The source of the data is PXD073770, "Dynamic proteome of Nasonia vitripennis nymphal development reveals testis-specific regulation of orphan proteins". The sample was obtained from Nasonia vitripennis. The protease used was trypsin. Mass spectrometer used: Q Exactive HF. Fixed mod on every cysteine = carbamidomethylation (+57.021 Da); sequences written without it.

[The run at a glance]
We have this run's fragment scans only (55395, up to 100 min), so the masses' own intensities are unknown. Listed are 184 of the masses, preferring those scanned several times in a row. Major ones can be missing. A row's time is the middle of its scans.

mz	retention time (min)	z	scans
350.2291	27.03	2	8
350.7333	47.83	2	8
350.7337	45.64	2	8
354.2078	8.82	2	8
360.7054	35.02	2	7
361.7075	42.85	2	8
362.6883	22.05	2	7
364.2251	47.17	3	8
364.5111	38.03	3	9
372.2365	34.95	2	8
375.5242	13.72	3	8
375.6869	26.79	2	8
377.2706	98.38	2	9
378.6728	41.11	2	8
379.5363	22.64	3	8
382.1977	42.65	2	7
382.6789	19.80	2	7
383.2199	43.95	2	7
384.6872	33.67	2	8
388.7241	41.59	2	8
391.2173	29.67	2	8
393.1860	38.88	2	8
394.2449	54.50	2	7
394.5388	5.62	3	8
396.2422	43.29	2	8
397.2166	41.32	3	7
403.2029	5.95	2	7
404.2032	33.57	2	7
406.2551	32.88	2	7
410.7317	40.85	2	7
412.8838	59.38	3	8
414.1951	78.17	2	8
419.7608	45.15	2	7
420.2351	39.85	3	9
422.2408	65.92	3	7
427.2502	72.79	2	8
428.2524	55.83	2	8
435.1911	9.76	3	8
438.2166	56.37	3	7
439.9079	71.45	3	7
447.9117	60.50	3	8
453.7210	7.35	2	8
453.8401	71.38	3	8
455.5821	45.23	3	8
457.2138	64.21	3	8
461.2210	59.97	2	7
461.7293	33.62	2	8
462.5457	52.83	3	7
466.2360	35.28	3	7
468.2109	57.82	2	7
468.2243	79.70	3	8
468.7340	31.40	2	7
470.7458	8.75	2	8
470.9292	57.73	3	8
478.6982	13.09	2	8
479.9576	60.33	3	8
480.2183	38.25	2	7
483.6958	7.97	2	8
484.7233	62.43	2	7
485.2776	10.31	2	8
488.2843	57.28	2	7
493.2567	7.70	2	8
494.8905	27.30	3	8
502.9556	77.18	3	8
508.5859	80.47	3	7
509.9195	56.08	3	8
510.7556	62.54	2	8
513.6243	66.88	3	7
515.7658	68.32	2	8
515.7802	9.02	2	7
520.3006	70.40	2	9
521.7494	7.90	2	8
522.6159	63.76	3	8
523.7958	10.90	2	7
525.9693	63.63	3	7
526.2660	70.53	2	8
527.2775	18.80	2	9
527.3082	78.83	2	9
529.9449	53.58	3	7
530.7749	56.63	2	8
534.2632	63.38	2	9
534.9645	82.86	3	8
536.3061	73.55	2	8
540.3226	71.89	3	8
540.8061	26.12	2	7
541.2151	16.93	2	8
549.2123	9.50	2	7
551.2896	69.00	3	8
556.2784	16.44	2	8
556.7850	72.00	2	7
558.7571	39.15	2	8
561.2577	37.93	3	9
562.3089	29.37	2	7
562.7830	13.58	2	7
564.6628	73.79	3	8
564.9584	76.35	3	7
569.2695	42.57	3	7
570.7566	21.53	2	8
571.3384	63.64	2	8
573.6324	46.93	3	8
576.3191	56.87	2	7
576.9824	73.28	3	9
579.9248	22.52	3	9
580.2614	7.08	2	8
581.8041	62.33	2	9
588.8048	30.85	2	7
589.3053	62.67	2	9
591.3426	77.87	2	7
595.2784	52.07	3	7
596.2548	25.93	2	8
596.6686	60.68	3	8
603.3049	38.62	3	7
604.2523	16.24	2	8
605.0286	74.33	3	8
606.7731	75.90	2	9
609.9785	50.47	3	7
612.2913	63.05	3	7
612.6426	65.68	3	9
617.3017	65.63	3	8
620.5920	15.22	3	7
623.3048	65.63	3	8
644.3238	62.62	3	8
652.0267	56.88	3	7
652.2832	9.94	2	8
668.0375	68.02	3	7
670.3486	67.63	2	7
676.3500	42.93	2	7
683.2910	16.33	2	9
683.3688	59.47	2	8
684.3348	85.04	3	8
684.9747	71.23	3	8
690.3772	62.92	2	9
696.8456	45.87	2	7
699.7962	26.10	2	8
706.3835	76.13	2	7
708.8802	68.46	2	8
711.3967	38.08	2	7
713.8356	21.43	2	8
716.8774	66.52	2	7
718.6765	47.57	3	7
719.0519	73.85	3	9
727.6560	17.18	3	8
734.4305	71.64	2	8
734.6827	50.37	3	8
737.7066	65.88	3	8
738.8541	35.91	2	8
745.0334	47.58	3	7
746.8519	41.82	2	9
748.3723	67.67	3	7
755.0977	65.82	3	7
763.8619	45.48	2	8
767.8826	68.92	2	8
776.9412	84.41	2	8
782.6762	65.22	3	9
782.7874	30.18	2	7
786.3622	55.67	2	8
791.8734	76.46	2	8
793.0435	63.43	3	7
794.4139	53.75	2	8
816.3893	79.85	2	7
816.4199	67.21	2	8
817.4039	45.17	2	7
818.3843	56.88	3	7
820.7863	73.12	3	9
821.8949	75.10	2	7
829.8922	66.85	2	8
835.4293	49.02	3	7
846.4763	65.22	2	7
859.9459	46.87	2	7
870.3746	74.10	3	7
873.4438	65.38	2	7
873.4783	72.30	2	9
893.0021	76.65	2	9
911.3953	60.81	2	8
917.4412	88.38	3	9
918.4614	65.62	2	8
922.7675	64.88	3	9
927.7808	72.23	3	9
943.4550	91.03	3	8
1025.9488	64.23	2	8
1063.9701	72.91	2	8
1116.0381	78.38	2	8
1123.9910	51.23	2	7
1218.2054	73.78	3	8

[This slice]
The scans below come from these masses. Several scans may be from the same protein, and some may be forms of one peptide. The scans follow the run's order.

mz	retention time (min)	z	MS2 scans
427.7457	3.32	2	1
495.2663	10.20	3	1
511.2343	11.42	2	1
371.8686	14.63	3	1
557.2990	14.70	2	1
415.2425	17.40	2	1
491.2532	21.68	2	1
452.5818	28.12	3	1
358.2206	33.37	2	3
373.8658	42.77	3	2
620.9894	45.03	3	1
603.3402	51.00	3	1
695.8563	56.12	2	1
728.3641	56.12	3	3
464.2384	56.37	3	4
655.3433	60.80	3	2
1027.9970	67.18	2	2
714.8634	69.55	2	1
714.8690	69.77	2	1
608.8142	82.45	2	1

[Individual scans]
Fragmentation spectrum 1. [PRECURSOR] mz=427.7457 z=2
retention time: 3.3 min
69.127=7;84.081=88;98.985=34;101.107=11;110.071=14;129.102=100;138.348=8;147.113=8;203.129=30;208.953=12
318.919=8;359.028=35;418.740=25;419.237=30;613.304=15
Interpretation: KLNSAGHK
Posterior probability: 75%
Identified fragments: immonium K-NH3 (84.08), a1 (101.11), immonium H (110.07), y1-H2O (129.10), y1 (147.11), p-H2O++ (418.74), p-NH3++ (419.24), y6 (613.30)

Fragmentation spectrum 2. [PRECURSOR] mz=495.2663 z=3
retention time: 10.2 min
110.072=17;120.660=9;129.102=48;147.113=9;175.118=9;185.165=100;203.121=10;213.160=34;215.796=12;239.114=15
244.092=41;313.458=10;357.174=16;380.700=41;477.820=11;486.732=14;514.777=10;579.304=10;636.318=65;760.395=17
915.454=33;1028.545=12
Interpretation: VINEISSSHKQNK
Posterior probability: 90%
Identified fragments: immonium H (110.07), y1-H2O (129.10), y1 (147.11), a2 (185.17), b2 (213.16), int NE (244.09), int INE (357.17), y9++ (514.78), y10++ (579.30), y11++ (636.32), y8 (915.45), y9 (1028.55)

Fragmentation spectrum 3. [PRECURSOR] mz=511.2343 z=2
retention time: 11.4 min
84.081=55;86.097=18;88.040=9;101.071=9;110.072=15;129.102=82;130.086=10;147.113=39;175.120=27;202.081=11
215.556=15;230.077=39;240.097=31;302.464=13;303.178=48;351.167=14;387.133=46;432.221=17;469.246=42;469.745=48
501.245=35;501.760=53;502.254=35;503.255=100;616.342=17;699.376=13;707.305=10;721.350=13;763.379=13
Interpretation: NDAEIQGM[Oxidation]K
Posterior probability: 75%
Identified fragments: immonium K-NH3 (84.08), immonium L/I (86.10), immonium D (88.04), immonium Q (101.07), y1-H2O (129.10), y1-NH3 (130.09), y1 (147.11), a2 (202.08), b2 (230.08), y3 (351.17), y6 (721.35)

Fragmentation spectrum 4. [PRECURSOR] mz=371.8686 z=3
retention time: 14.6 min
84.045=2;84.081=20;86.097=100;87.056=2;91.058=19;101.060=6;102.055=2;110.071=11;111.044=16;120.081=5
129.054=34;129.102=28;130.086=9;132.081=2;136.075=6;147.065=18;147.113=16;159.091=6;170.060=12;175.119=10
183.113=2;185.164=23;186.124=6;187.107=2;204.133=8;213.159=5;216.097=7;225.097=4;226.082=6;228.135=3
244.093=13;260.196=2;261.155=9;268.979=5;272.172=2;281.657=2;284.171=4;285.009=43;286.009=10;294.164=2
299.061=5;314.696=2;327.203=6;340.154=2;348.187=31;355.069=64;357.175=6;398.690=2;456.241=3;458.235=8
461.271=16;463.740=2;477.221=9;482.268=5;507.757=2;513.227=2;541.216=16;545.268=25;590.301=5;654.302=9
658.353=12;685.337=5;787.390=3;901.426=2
Compared with scan 2, the neutral mass is about 370.19 Da lighter. Recurring here: that scan's b2 and y1. Shifted by that mass: scan 2's y8 to 545.27 (y5 here), y9 to 658.35 (y6 here).
Interpretation: VINEISSSHK
Posterior probability: 99%
Identified fragments: immonium E-H2O (84.05), immonium K-NH3 (84.08), immonium L/I (86.10), immonium N (87.06), immonium E (102.06), immonium H (110.07), y1-H2O (129.10), y1-NH3 (130.09), y1 (147.11), a2 (185.16), b2 (213.16), y2 (284.17), b3 (327.20), int INE (357.18), b4 (456.24), y4 (458.24), y9++ (507.76), y5 (545.27), y6 (658.35), y7 (787.39), y8 (901.43)

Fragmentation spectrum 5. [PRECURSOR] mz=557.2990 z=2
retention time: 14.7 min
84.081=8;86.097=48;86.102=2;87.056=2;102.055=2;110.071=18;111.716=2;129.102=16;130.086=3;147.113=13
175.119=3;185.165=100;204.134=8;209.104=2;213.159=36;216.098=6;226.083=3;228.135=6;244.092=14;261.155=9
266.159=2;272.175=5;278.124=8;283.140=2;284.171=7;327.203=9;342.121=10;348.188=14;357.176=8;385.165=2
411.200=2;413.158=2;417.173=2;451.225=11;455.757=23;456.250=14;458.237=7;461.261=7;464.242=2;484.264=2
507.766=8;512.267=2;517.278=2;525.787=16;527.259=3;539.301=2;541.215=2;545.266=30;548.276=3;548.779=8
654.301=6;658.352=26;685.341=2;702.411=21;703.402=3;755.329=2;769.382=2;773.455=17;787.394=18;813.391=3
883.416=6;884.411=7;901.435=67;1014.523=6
Same neutral mass as scan 4, in a different charge state and at about the same time. Shared peaks include that scan's y1, y2, y4, y5, y6, y7, y8 and y9++.
Interpretation: VINEISSSHK
Posterior probability: 99%
Identified fragments: immonium K-NH3 (84.08), immonium L/I (86.10), immonium N (87.06), immonium E (102.06), immonium H (110.07), y1-H2O (129.10), y1-NH3 (130.09), y1 (147.11), a2 (185.17), b2 (213.16), int NE-CO (216.10), int NE-H2O (226.08), int IN (228.14), int NE (244.09), y2-H2O (266.16), y2 (284.17), b3 (327.20), int INE (357.18), y8++ (451.23), b4 (456.25), y4 (458.24), y9++ (507.77), y5-H2O (527.26), y5 (545.27), p-NH3++ (548.78), y6 (658.35), y7-H2O (769.38), y7 (787.39), b8-NH3 (813.39), y8-H2O (883.42), y8-NH3 (884.41), y8 (901.44), y9 (1014.52)

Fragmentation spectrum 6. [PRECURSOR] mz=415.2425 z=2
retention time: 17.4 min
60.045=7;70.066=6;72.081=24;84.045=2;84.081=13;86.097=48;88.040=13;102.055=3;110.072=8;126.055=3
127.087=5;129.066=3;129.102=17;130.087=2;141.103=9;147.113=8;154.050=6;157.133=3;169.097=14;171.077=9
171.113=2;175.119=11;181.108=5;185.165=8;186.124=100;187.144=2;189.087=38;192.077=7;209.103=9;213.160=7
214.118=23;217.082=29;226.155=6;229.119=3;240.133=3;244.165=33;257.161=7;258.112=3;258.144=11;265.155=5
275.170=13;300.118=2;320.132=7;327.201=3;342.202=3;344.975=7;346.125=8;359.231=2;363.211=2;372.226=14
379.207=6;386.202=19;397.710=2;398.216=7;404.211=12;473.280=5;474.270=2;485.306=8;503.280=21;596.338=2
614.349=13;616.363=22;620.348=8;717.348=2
Interpretation: NVIVEQK
Posterior probability: 99%
Identified fragments: immonium V (72.08), immonium E-H2O (84.05), immonium K-NH3 (84.08), immonium L/I (86.10), immonium E (102.06), y1-H2O (129.10), y1-NH3 (130.09), y1 (147.11), int VI-CO (185.17), a2 (186.12), int VI (213.16), b2 (214.12), int VE (229.12), y2-H2O (257.16), y2-NH3 (258.14), y2 (275.17), b3 (327.20), int IVE (342.20), y3-H2O (386.20), y3 (404.21), y4 (503.28), y5 (616.36)

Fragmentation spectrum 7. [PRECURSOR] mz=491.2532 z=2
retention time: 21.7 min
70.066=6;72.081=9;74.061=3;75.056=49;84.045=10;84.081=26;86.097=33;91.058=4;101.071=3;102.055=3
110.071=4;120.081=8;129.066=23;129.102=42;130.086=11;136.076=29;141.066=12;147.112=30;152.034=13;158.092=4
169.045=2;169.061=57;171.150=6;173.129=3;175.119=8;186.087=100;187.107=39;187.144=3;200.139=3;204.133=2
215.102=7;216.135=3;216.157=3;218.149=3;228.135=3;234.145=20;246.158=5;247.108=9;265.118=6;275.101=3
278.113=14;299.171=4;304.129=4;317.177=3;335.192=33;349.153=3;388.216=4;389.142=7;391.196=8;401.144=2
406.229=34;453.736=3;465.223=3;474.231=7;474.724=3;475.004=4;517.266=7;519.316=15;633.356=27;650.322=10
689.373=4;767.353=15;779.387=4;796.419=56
Interpretation: GQYNLATSK
Posterior probability: 99%
Identified fragments: immonium T (74.06), immonium Q-NH3 (84.05), immonium K-NH3 (84.08), immonium L/I (86.10), immonium Q (101.07), y1-H2O (129.10), y1-NH3 (130.09), immonium Y (136.08), y1 (147.11), a2 (158.09), b2-NH3 (169.06), b2 (186.09), int NL-CO (200.14), y2-H2O (216.14), int NL (228.14), y2 (234.15), int YN (278.11), int NLA (299.17), y3 (335.19), b3 (349.15), y4-H2O (388.22), int YNL (391.20), y4 (406.23), y8-H2O++ (453.74), y5 (519.32), y6 (633.36), y7-NH3 (779.39), y7 (796.42)

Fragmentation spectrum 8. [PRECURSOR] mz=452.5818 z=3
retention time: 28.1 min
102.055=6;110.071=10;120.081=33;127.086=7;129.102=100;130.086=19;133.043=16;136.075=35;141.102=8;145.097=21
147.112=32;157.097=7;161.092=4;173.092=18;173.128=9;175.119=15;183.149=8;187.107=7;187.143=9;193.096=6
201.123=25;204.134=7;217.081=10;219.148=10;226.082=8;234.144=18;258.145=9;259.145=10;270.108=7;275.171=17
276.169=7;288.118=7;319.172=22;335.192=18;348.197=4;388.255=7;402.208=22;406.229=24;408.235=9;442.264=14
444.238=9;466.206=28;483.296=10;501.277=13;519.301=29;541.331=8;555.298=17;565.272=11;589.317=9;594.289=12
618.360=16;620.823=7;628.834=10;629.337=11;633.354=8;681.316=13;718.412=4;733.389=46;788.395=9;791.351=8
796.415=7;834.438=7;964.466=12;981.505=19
Compared with scan 7, this peptide measures about 374.23 Da heavier. Recurring here: that scan's y1, y2, y3, y4, y6 and y7.
Interpretation: VFKGQYNLATSK
Posterior probability: 99%
Identified fragments: immonium F (120.08), y1-H2O (129.10), y1-NH3 (130.09), immonium Y (136.08), y1 (147.11), a2 (219.15), y2 (234.14), y3 (335.19), y4 (406.23), y10++ (555.30), y11++ (628.83), y11++ 13C (629.34), y6 (633.35), y7 (796.42), y9-NH3 (964.47), y9 (981.51)
Apparently also in the isolation window: KVDVVSCVM[Oxidation]GSR (3+, m/z 451.56): y1 (175.12), y3 (319.17), b4 (442.26), y4 (466.21), b5 (541.33), y5 (565.27), b7 (788.40)

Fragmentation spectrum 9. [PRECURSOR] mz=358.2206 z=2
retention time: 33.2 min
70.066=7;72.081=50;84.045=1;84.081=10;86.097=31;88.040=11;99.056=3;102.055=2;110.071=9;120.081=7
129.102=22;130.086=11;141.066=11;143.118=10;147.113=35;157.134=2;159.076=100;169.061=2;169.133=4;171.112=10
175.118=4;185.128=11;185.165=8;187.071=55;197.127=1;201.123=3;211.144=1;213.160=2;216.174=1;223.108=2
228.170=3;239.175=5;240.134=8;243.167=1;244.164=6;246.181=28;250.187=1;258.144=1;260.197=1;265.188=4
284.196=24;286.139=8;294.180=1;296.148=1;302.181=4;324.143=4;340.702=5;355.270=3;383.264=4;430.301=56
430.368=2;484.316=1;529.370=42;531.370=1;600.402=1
Interpretation: DAVALVK
Posterior probability: 99%
Identified fragments: immonium V (72.08), immonium K-NH3 (84.08), immonium L/I (86.10), a1 (88.04), y1-H2O (129.10), y1-NH3 (130.09), int AV-CO (143.12), y1 (147.11), int AL-CO (157.13), a2 (159.08), b2-H2O (169.06), int AV (171.11), int AL (185.13), int LV-CO (185.17), b2 (187.07), int LV (213.16), y2-H2O (228.17), y2 (246.18), a3 (258.14), y5++ (265.19), int VAL (284.20), b3 (286.14), int VALV (383.26), y4 (430.30), y5 (529.37), y6 (600.40)

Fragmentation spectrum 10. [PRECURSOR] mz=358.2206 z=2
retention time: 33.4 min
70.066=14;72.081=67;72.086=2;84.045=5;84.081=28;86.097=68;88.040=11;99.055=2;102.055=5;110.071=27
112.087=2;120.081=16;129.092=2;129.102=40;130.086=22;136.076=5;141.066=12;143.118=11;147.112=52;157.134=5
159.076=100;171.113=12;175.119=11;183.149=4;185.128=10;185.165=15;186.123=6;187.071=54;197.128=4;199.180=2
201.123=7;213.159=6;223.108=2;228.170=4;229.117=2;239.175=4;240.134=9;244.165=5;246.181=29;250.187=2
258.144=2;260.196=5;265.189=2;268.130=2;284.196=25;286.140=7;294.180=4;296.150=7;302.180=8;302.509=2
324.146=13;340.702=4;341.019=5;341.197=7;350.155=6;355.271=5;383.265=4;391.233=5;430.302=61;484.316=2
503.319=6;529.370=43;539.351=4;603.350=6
The same precursor as scan 9 and at about the same time. Recurring here: scan 9's b2, b3, y1, y2, y4, y5 and y5++.
Interpretation: DAVALVK
Posterior probability: 85%
Identified fragments: immonium V (72.08), immonium K-NH3 (84.08), immonium L/I (86.10), a1 (88.04), y1-H2O (129.10), y1-NH3 (130.09), int AV-CO (143.12), y1 (147.11), int AL-CO (157.13), a2 (159.08), int AV (171.11), int AL (185.13), int LV-CO (185.17), b2 (187.07), int LV (213.16), y2-H2O (228.17), y2 (246.18), a3 (258.14), y5++ (265.19), b3-H2O (268.13), int VAL (284.20), b3 (286.14), int VALV (383.27), y4 (430.30), y5 (529.37)

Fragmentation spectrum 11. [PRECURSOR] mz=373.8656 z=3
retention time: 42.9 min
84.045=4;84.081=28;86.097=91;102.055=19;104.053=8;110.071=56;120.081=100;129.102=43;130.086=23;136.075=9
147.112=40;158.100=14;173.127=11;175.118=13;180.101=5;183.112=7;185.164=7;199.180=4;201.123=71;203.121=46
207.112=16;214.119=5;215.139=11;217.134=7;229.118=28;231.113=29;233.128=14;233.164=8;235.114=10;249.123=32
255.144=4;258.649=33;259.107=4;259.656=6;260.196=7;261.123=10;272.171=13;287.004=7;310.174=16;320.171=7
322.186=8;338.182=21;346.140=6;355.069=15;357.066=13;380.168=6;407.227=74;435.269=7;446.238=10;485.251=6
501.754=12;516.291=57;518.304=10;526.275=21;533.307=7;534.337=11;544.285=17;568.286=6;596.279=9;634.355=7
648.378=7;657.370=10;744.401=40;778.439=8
Interpretation: VEFSIHPYK
Posterior probability: 99%
Identified fragments: immonium E-H2O (84.05), immonium K-NH3 (84.08), immonium L/I (86.10), immonium E (102.06), immonium H (110.07), immonium F (120.08), y1-H2O (129.10), y1-NH3 (130.09), immonium Y (136.08), y1 (147.11), a2 (201.12), b2 (229.12), int PY-CO (233.13), int PY (261.12), y2 (310.17), int SIH-H2O (320.17), int SIH (338.18), y3 (407.23), y7++ (446.24), int FSIH (485.25), y8-H2O++ (501.75), y4-H2O (526.28), y4 (544.29), y5 (657.37), y6 (744.40)

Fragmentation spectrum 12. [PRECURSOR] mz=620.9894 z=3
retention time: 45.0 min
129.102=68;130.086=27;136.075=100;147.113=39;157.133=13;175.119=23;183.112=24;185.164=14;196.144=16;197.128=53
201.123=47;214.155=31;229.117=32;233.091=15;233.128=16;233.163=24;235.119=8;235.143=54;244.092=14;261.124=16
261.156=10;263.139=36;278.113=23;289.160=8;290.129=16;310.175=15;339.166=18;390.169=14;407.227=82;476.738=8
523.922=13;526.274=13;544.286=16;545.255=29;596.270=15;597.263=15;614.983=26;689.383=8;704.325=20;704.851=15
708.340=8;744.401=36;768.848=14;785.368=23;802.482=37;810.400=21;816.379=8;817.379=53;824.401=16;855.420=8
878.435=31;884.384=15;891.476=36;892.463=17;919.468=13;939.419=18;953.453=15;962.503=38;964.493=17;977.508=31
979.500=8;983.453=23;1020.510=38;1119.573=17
Against scan 11, the neutral mass is about 741.37 Da heavier. The peaks in common include scan 11's y1, y2, y3, y4 and y6.
Interpretation: QLNEEKVEFSIHPYK
Posterior probability: 99%
Identified fragments: y1-H2O (129.10), y1-NH3 (130.09), immonium Y (136.08), y1 (147.11), a2 (214.16), y2 (310.18), b3-NH3 (339.17), y3 (407.23), b8-H2O++ (476.74), y4-H2O (526.27), y4 (544.29), b5-H2O (596.27), p-H2O+++ (614.98), y6 (744.40), y13++ (810.40), y7 (891.48), b8-NH3 (953.45), y8 (1020.51), y9 (1119.57)

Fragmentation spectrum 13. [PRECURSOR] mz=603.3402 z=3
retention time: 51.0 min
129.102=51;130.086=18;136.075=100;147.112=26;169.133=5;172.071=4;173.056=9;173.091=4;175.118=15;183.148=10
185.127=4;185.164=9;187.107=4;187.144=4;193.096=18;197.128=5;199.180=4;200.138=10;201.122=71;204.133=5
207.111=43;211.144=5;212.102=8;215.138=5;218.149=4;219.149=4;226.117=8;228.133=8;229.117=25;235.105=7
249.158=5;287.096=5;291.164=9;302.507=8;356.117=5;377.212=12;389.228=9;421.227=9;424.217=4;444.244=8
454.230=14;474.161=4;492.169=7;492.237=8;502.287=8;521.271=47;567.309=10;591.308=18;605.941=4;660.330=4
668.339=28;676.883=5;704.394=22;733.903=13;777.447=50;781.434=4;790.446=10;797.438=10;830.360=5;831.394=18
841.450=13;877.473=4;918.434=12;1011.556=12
Interpretation: DILNKVNPHPLIYSGK
Posterior probability: 99%
Identified fragments: y1-H2O (129.10), y1-NH3 (130.09), immonium Y (136.08), y1 (147.11), int PL-CO (183.15), y2-NH3 (187.11), int LN-CO (200.14), a2 (201.12), y2 (204.13), int PL (211.14), int NP (212.10), int LN (228.13), b2 (229.12), y3 (291.16), y7++ (389.23), y4 (454.23), y5 (567.31), y12++ (676.88), y13++ (733.90), y7 (777.45), y14-H2O++ (781.43), y14++ (790.45), b7 (797.44), b8-NH3 (877.47), y9 (1011.56)

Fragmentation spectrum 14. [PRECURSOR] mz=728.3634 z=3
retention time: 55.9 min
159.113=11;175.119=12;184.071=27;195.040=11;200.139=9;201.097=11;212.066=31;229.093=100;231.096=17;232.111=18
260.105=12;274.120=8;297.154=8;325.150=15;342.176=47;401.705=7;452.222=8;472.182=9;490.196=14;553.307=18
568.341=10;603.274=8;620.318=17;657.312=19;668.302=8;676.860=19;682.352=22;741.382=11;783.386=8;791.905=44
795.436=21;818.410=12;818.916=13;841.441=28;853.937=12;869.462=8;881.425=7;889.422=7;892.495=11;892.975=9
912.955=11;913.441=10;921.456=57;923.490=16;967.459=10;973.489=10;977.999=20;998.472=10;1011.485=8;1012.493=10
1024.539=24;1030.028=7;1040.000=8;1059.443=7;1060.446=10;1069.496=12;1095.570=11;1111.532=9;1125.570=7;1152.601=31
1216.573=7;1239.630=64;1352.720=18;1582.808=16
Interpretation: NNICVTEISGATQLESYRK
Posterior probability: 99%
Identified fragments: a2 (201.10), b2-NH3 (212.07), b2 (229.09), int TE (231.10), int CV-CO (232.11), int CV (260.11), int IC (274.12), b3-NH3 (325.15), b3 (342.18), int CVTE (490.20), y4 (553.31), y11++ (620.32), y12++ (676.86), y5 (682.35), y13++ (741.38), y14-NH3++ (783.39), y14++ (791.91), y6 (795.44), y15++ (841.44), y16++ (921.46), y7 (923.49), y17++ (978.00), y8 (1024.54), y9 (1095.57), y10 (1152.60), y11 (1239.63), y12 (1352.72), y14 (1582.81)

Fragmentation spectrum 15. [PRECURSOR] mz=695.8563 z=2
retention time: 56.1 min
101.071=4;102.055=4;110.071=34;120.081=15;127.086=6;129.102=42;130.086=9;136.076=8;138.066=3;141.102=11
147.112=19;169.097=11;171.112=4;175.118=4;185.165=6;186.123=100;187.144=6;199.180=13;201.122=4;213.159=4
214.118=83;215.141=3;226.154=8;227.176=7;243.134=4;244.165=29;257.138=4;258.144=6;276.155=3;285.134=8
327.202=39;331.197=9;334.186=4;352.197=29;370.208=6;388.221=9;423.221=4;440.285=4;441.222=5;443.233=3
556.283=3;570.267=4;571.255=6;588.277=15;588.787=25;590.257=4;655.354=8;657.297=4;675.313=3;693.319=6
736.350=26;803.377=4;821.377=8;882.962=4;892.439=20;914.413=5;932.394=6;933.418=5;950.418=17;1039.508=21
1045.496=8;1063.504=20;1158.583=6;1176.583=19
Interpretation: TLHFGVPSEFEK
Posterior probability: 99%
Identified fragments: immonium E (102.06), immonium H (110.07), immonium F (120.08), y1-H2O (129.10), y1-NH3 (130.09), y1 (147.11), a2 (187.14), b2 (215.14), y2-H2O (258.14), y2 (276.16), b3-H2O (334.19), b3 (352.20), y3 (423.22), int HFGV (441.22), b5 (556.28), y10++ (588.79), b6 (655.35), y6 (736.35), y8 (892.44), y9 (1039.51)

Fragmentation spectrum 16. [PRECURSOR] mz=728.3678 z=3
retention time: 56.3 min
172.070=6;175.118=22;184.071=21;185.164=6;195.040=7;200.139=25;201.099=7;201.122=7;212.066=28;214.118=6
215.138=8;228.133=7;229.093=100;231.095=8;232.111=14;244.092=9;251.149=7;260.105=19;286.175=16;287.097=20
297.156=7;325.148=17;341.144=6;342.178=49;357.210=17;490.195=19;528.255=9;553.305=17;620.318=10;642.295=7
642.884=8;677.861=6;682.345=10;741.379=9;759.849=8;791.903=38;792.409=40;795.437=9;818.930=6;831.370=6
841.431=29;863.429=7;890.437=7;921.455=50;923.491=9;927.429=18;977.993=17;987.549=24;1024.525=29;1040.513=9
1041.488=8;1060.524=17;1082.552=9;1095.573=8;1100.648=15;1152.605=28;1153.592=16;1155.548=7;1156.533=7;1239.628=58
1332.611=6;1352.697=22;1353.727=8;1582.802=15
The same precursor as scan 14 and at about the same time. The peaks in common include scan 14's y11++, y12, y13++, y14, y14++, y15++, y16++ and y17++.
Interpretation: NNICVTEISGATQLESYRK
Posterior probability: 90%
Identified fragments: int NI-CO (200.14), a2 (201.10), int VT (201.12), b2-NH3 (212.07), int NI (228.13), b2 (229.09), int TE (231.10), int CV-CO (232.11), int CV (260.11), b3-NH3 (325.15), b3 (342.18), int CVTE (490.20), y4 (553.31), y11++ (620.32), y5 (682.35), y13++ (741.38), y14++ (791.90), y14++ 13C (792.41), y6 (795.44), b7 (831.37), y15++ (841.43), y16++ (921.46), y7 (923.49), b8-NH3 (927.43), y17++ (977.99), y8 (1024.53), y9 (1095.57), y10 (1152.61), y11 (1239.63), y12 (1352.70), y14 (1582.80)

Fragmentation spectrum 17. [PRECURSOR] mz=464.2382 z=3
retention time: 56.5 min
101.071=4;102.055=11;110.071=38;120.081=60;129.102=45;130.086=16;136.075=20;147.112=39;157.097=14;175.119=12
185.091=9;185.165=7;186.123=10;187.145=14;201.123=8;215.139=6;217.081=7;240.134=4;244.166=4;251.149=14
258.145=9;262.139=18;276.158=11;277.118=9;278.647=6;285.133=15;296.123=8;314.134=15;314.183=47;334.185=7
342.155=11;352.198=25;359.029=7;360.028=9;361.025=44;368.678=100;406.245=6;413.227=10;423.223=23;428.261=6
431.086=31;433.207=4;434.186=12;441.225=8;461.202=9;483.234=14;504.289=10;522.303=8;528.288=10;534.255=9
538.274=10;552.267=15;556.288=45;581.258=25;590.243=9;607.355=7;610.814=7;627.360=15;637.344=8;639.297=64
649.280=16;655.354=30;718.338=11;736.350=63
The same neutral mass as scan 15, at another charge and at about the same time. The peaks in common include scan 15's b2, b3, b5, b6, y1, y2, y3 and y6.
Interpretation: TLHFGVPSEFEK
Posterior probability: 99%
Identified fragments: immonium E (102.06), immonium H (110.07), immonium F (120.08), y1-H2O (129.10), y1-NH3 (130.09), y1 (147.11), int GV (157.10), int PS (185.09), a2 (187.15), b2 (215.14), int SE (217.08), int LH (251.15), y2-H2O (258.15), y2 (276.16), int EF (277.12), b5++ (278.65), int HF (285.13), int PSE-H2O (296.12), int PSE (314.13), b3-H2O (334.19), int HFG (342.16), b3 (352.20), y6++ (368.68), y3 (423.22), int HFGV (441.23), int PSEF (461.20), a5 (528.29), y4-H2O (534.26), b5-H2O (538.27), y4 (552.27), b5 (556.29), int PSEFE (590.24), a6 (627.36), b6-H2O (637.34), y5 (639.30), b6 (655.35), y6-H2O (718.34), y6 (736.35)

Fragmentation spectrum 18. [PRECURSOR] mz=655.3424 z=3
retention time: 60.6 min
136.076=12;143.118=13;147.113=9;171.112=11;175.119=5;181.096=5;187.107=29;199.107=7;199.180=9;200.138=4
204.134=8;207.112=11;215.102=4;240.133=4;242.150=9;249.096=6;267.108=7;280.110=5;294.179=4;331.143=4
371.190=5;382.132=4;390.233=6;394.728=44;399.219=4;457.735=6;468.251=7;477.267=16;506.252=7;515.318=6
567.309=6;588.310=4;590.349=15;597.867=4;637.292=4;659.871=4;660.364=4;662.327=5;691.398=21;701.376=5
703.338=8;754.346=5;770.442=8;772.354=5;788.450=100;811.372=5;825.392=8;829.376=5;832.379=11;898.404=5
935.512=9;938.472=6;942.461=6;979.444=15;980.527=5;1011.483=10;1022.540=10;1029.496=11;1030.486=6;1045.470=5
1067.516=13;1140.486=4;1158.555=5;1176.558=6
Interpretation: EHDKYVGLSFPTISSVGK
Posterior probability: 99%
Identified fragments: immonium Y (136.08), int GL-CO (143.12), y1 (147.11), int GL (171.11), int PT-H2O (181.10), y2-NH3 (187.11), int PT (199.11), y2 (204.13), b2-H2O (249.10), b2 (267.11), b3 (382.13), y4 (390.23), y8++ (394.73), int PTIS (399.22), y5 (477.27), b9-H2O++ (506.25), y12-NH3++ (588.31), y6 (590.35), y7 (691.40), b6-H2O (754.35), y8-H2O (770.44), b6 (772.35), y8 (788.45), b7-H2O (811.37), b7 (829.38), y9 (935.51), b8 (942.46), b9-H2O (1011.48), y10 (1022.54), b9 (1029.50), b10-H2O (1158.56), b10 (1176.56)

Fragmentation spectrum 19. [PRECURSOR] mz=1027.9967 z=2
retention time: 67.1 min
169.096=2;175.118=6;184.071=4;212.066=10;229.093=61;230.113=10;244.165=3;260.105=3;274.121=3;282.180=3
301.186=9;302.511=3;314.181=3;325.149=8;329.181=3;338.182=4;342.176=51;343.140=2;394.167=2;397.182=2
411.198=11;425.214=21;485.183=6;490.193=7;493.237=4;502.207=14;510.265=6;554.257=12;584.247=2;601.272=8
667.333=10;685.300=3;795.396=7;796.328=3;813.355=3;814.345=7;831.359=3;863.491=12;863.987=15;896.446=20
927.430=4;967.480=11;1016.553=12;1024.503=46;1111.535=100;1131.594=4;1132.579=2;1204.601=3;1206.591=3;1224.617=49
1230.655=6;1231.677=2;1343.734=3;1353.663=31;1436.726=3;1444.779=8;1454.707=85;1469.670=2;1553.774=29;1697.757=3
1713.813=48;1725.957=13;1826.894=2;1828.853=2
Relative to scan 14, the neutral mass is about 128.09 Da lighter. Recurring here: that scan's b2 and b3. Shifted by that mass: scan 14's y4 to 425.21 (y3 here), y5 to 554.26 (y4 here), y6 to 667.33 (y5 here), y7 to 795.40 (y6 here), y8 to 896.45 (y7 here).
Interpretation: NNICVTEISGATQLESYR
Posterior probability: 99%
Identified fragments: y1 (175.12), b2-NH3 (212.07), b2 (229.09), int TQ (230.11), int CV (260.11), int IC (274.12), a3 (314.18), b3-NH3 (325.15), int ISGA (329.18), y2 (338.18), b3 (342.18), y3 (425.21), b4-NH3 (485.18), int CVTE (490.19), b4 (502.21), y4 (554.26), b5-NH3 (584.25), b5 (601.27), y5 (667.33), b6-NH3 (685.30), y6 (795.40), b7-H2O (813.36), b7-NH3 (814.35), b7 (831.36), y7 (896.45), b8-NH3 (927.43), y8 (967.48), y9 (1024.50), y10 (1111.54), y11 (1224.62), y12 (1353.66), y13 (1454.71), y14 (1553.77), y15 (1713.81), y16 (1826.89)

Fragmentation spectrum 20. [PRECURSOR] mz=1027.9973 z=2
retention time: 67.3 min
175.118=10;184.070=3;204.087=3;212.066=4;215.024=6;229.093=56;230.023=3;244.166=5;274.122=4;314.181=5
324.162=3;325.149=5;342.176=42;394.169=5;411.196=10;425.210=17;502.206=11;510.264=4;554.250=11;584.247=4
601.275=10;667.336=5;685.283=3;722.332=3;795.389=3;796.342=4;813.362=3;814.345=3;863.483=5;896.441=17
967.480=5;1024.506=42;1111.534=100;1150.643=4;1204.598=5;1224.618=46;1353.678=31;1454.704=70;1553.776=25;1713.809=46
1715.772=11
The same precursor as scan 19 and at about the same time. Shared peaks include that scan's y7, y8, y9, y10, y11, y13, y14 and y15.
Interpretation: NNICVTEISGATQLESYR
Posterior probability: 99%
Identified fragments: y1 (175.12), b2-NH3 (212.07), b2 (229.09), int IC (274.12), a3 (314.18), b3-H2O (324.16), b3-NH3 (325.15), b3 (342.18), y3 (425.21), b4 (502.21), y4 (554.25), b5-NH3 (584.25), b5 (601.28), y5 (667.34), y6 (795.39), b7-H2O (813.36), b7-NH3 (814.35), y7 (896.44), y8 (967.48), y9 (1024.51), y10 (1111.53), y11 (1224.62), y13 (1454.70), y14 (1553.78), y15 (1713.81)

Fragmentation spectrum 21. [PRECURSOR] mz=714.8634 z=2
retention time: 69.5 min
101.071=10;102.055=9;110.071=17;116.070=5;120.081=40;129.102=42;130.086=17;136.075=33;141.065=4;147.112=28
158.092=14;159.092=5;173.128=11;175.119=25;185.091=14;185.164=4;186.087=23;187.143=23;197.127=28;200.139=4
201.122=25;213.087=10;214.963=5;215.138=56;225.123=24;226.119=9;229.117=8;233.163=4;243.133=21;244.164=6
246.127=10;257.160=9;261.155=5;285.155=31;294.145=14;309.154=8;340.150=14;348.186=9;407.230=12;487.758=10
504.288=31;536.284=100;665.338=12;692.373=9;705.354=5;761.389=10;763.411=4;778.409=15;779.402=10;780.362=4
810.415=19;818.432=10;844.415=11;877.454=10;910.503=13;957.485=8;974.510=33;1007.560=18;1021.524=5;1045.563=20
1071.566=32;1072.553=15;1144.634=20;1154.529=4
Interpretation: ELDPPNAWVLM[Oxidation]K
Posterior probability: 99%
Identified fragments: a1 (102.06), y1-H2O (129.10), y1-NH3 (130.09), y1 (147.11), immonium W (159.09), a2 (215.14), b2-H2O (225.12), b2 (243.13), y2 (294.15), int PPN (309.15), b3-H2O (340.15), y3 (407.23), y8++ (487.76), y9-CH4SO++ (504.29), y9++ (536.28), int PPNAWV (665.34), y5 (692.37), y6 (763.41), y7 (877.45), y8-NH3 (957.49), y8 (974.51), y9-CH4SO (1007.56), y9 (1071.57)

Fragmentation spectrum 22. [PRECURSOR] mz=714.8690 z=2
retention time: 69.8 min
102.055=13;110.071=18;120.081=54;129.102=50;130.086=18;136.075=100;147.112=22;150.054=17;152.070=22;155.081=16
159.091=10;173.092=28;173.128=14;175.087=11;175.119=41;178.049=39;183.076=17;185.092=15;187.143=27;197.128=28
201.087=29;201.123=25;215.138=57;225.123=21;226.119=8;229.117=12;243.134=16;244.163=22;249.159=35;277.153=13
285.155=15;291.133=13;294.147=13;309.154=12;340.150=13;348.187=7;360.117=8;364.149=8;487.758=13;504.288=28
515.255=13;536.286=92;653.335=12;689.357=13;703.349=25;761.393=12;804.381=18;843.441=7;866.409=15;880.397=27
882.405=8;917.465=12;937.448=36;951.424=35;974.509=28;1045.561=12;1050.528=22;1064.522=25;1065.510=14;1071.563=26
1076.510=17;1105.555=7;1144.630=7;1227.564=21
Same precursor as scan 21 and at about the same time. Recurring here: scan 21's b2, y1, y2, y8, y8++, y9 and y9++.
Interpretation: ELDPPNAWVLM[Oxidation]K
Posterior probability: 90%
Identified fragments: a1 (102.06), y1-H2O (129.10), y1-NH3 (130.09), y1 (147.11), immonium W (159.09), a2 (215.14), b2-H2O (225.12), b2 (243.13), y2 (294.15), int PPN (309.15), b3-H2O (340.15), y8++ (487.76), y9-CH4SO++ (504.29), y9++ (536.29), y8 (974.51), y9 (1071.56)

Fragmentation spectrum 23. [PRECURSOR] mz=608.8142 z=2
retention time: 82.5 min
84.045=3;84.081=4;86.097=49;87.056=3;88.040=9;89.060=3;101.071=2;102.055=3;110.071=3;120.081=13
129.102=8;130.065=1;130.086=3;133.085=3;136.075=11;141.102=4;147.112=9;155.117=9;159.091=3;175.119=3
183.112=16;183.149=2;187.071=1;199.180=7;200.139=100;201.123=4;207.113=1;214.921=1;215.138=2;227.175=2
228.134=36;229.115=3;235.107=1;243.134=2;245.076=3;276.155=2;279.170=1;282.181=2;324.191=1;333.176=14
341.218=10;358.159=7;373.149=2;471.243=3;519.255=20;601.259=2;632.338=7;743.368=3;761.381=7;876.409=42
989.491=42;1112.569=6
Interpretation: NLIDEIWGEK
Posterior probability: 99%
Identified fragments: immonium E-H2O (84.05), immonium K-NH3 (84.08), immonium L/I (86.10), a1 (87.06), immonium D (88.04), immonium E (102.06), y1-H2O (129.10), y1-NH3 (130.09), y1 (147.11), immonium W (159.09), int GE (187.07), int LI-CO (199.18), a2 (200.14), int EI-CO (215.14), int LI (227.18), b2 (228.13), int EI (243.13), int DE (245.08), y2 (276.16), b3-NH3 (324.19), y3 (333.18), b3 (341.22), int IDE (358.16), int WGE (373.15), int LIDE (471.24), y4 (519.26), y5 (632.34), y6-H2O (743.37), y6 (761.38), y7 (876.41), y8 (989.49)

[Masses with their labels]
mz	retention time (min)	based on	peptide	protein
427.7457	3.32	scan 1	KLNSAGHK (uncertain)	Xaa-Pro aminopeptidase ApepP (A0A7M7G1Z4), if the peptide is right
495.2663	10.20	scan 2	VINEISSSHKQNK	Xaa-Pro aminopeptidase ApepP (A0A7M7G1Z4)
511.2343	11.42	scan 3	NDAEIQGM[Oxidation]K (uncertain)	Xaa-Pro aminopeptidase ApepP (A0A7M7G1Z4), if the peptide is right
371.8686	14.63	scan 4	VINEISSSHK	Xaa-Pro aminopeptidase ApepP (A0A7M7G1Z4)
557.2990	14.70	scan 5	VINEISSSHK	Xaa-Pro aminopeptidase ApepP (A0A7M7G1Z4)
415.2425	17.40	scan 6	NVIVEQK	Xaa-Pro aminopeptidase ApepP (A0A7M7G1Z4)
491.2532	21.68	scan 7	GQYNLATSK	Xaa-Pro aminopeptidase ApepP (A0A7M7G1Z4)
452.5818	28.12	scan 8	VFKGQYNLATSK	Xaa-Pro aminopeptidase ApepP (A0A7M7G1Z4)
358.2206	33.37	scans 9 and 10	DAVALVK	Xaa-Pro aminopeptidase ApepP (A0A7M7G1Z4)
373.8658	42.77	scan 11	VEFSIHPYK	Xaa-Pro aminopeptidase ApepP (A0A7M7G1Z4)
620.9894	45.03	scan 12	QLNEEKVEFSIHPYK	Xaa-Pro aminopeptidase ApepP (A0A7M7G1Z4)
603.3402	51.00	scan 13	DILNKVNPHPLIYSGK	Xaa-Pro aminopeptidase ApepP (A0A7M7G1Z4)
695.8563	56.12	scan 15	TLHFGVPSEFEK	Xaa-Pro aminopeptidase ApepP (A0A7M7G1Z4)
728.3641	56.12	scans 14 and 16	NNICVTEISGATQLESYRK	Xaa-Pro aminopeptidase ApepP (A0A7M7G1Z4)
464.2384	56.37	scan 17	TLHFGVPSEFEK	Xaa-Pro aminopeptidase ApepP (A0A7M7G1Z4)
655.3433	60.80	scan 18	EHDKYVGLSFPTISSVGK	Xaa-Pro aminopeptidase ApepP (A0A7M7G1Z4)
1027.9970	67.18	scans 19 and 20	NNICVTEISGATQLESYR	Xaa-Pro aminopeptidase ApepP (A0A7M7G1Z4)
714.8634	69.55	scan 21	ELDPPNAWVLM[Oxidation]K	Xaa-Pro aminopeptidase ApepP (A0A7M7G1Z4)
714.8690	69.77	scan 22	ELDPPNAWVLM[Oxidation]K	Xaa-Pro aminopeptidase ApepP (A0A7M7G1Z4)
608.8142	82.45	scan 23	NLIDEIWGEK	Xaa-Pro aminopeptidase ApepP (A0A7M7G1Z4)

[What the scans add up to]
- Scans 2, 4, 5, 6, 7, 8, 9, 10, 11, 12, 13, 14, 15, 16, 17, 18, 19, 20, 21, 22 and 23: 15 peptides of Xaa-Pro aminopeptidase ApepP (100115136, A0A7M7G1Z4). These scans cover residues 17-23, 84-95, 150-159, 163-178, 251-265, 270-282, 331-337, 348-384, 425-436 and 442-453 of its 617 residues. Scans 1 and 3 may belong here too.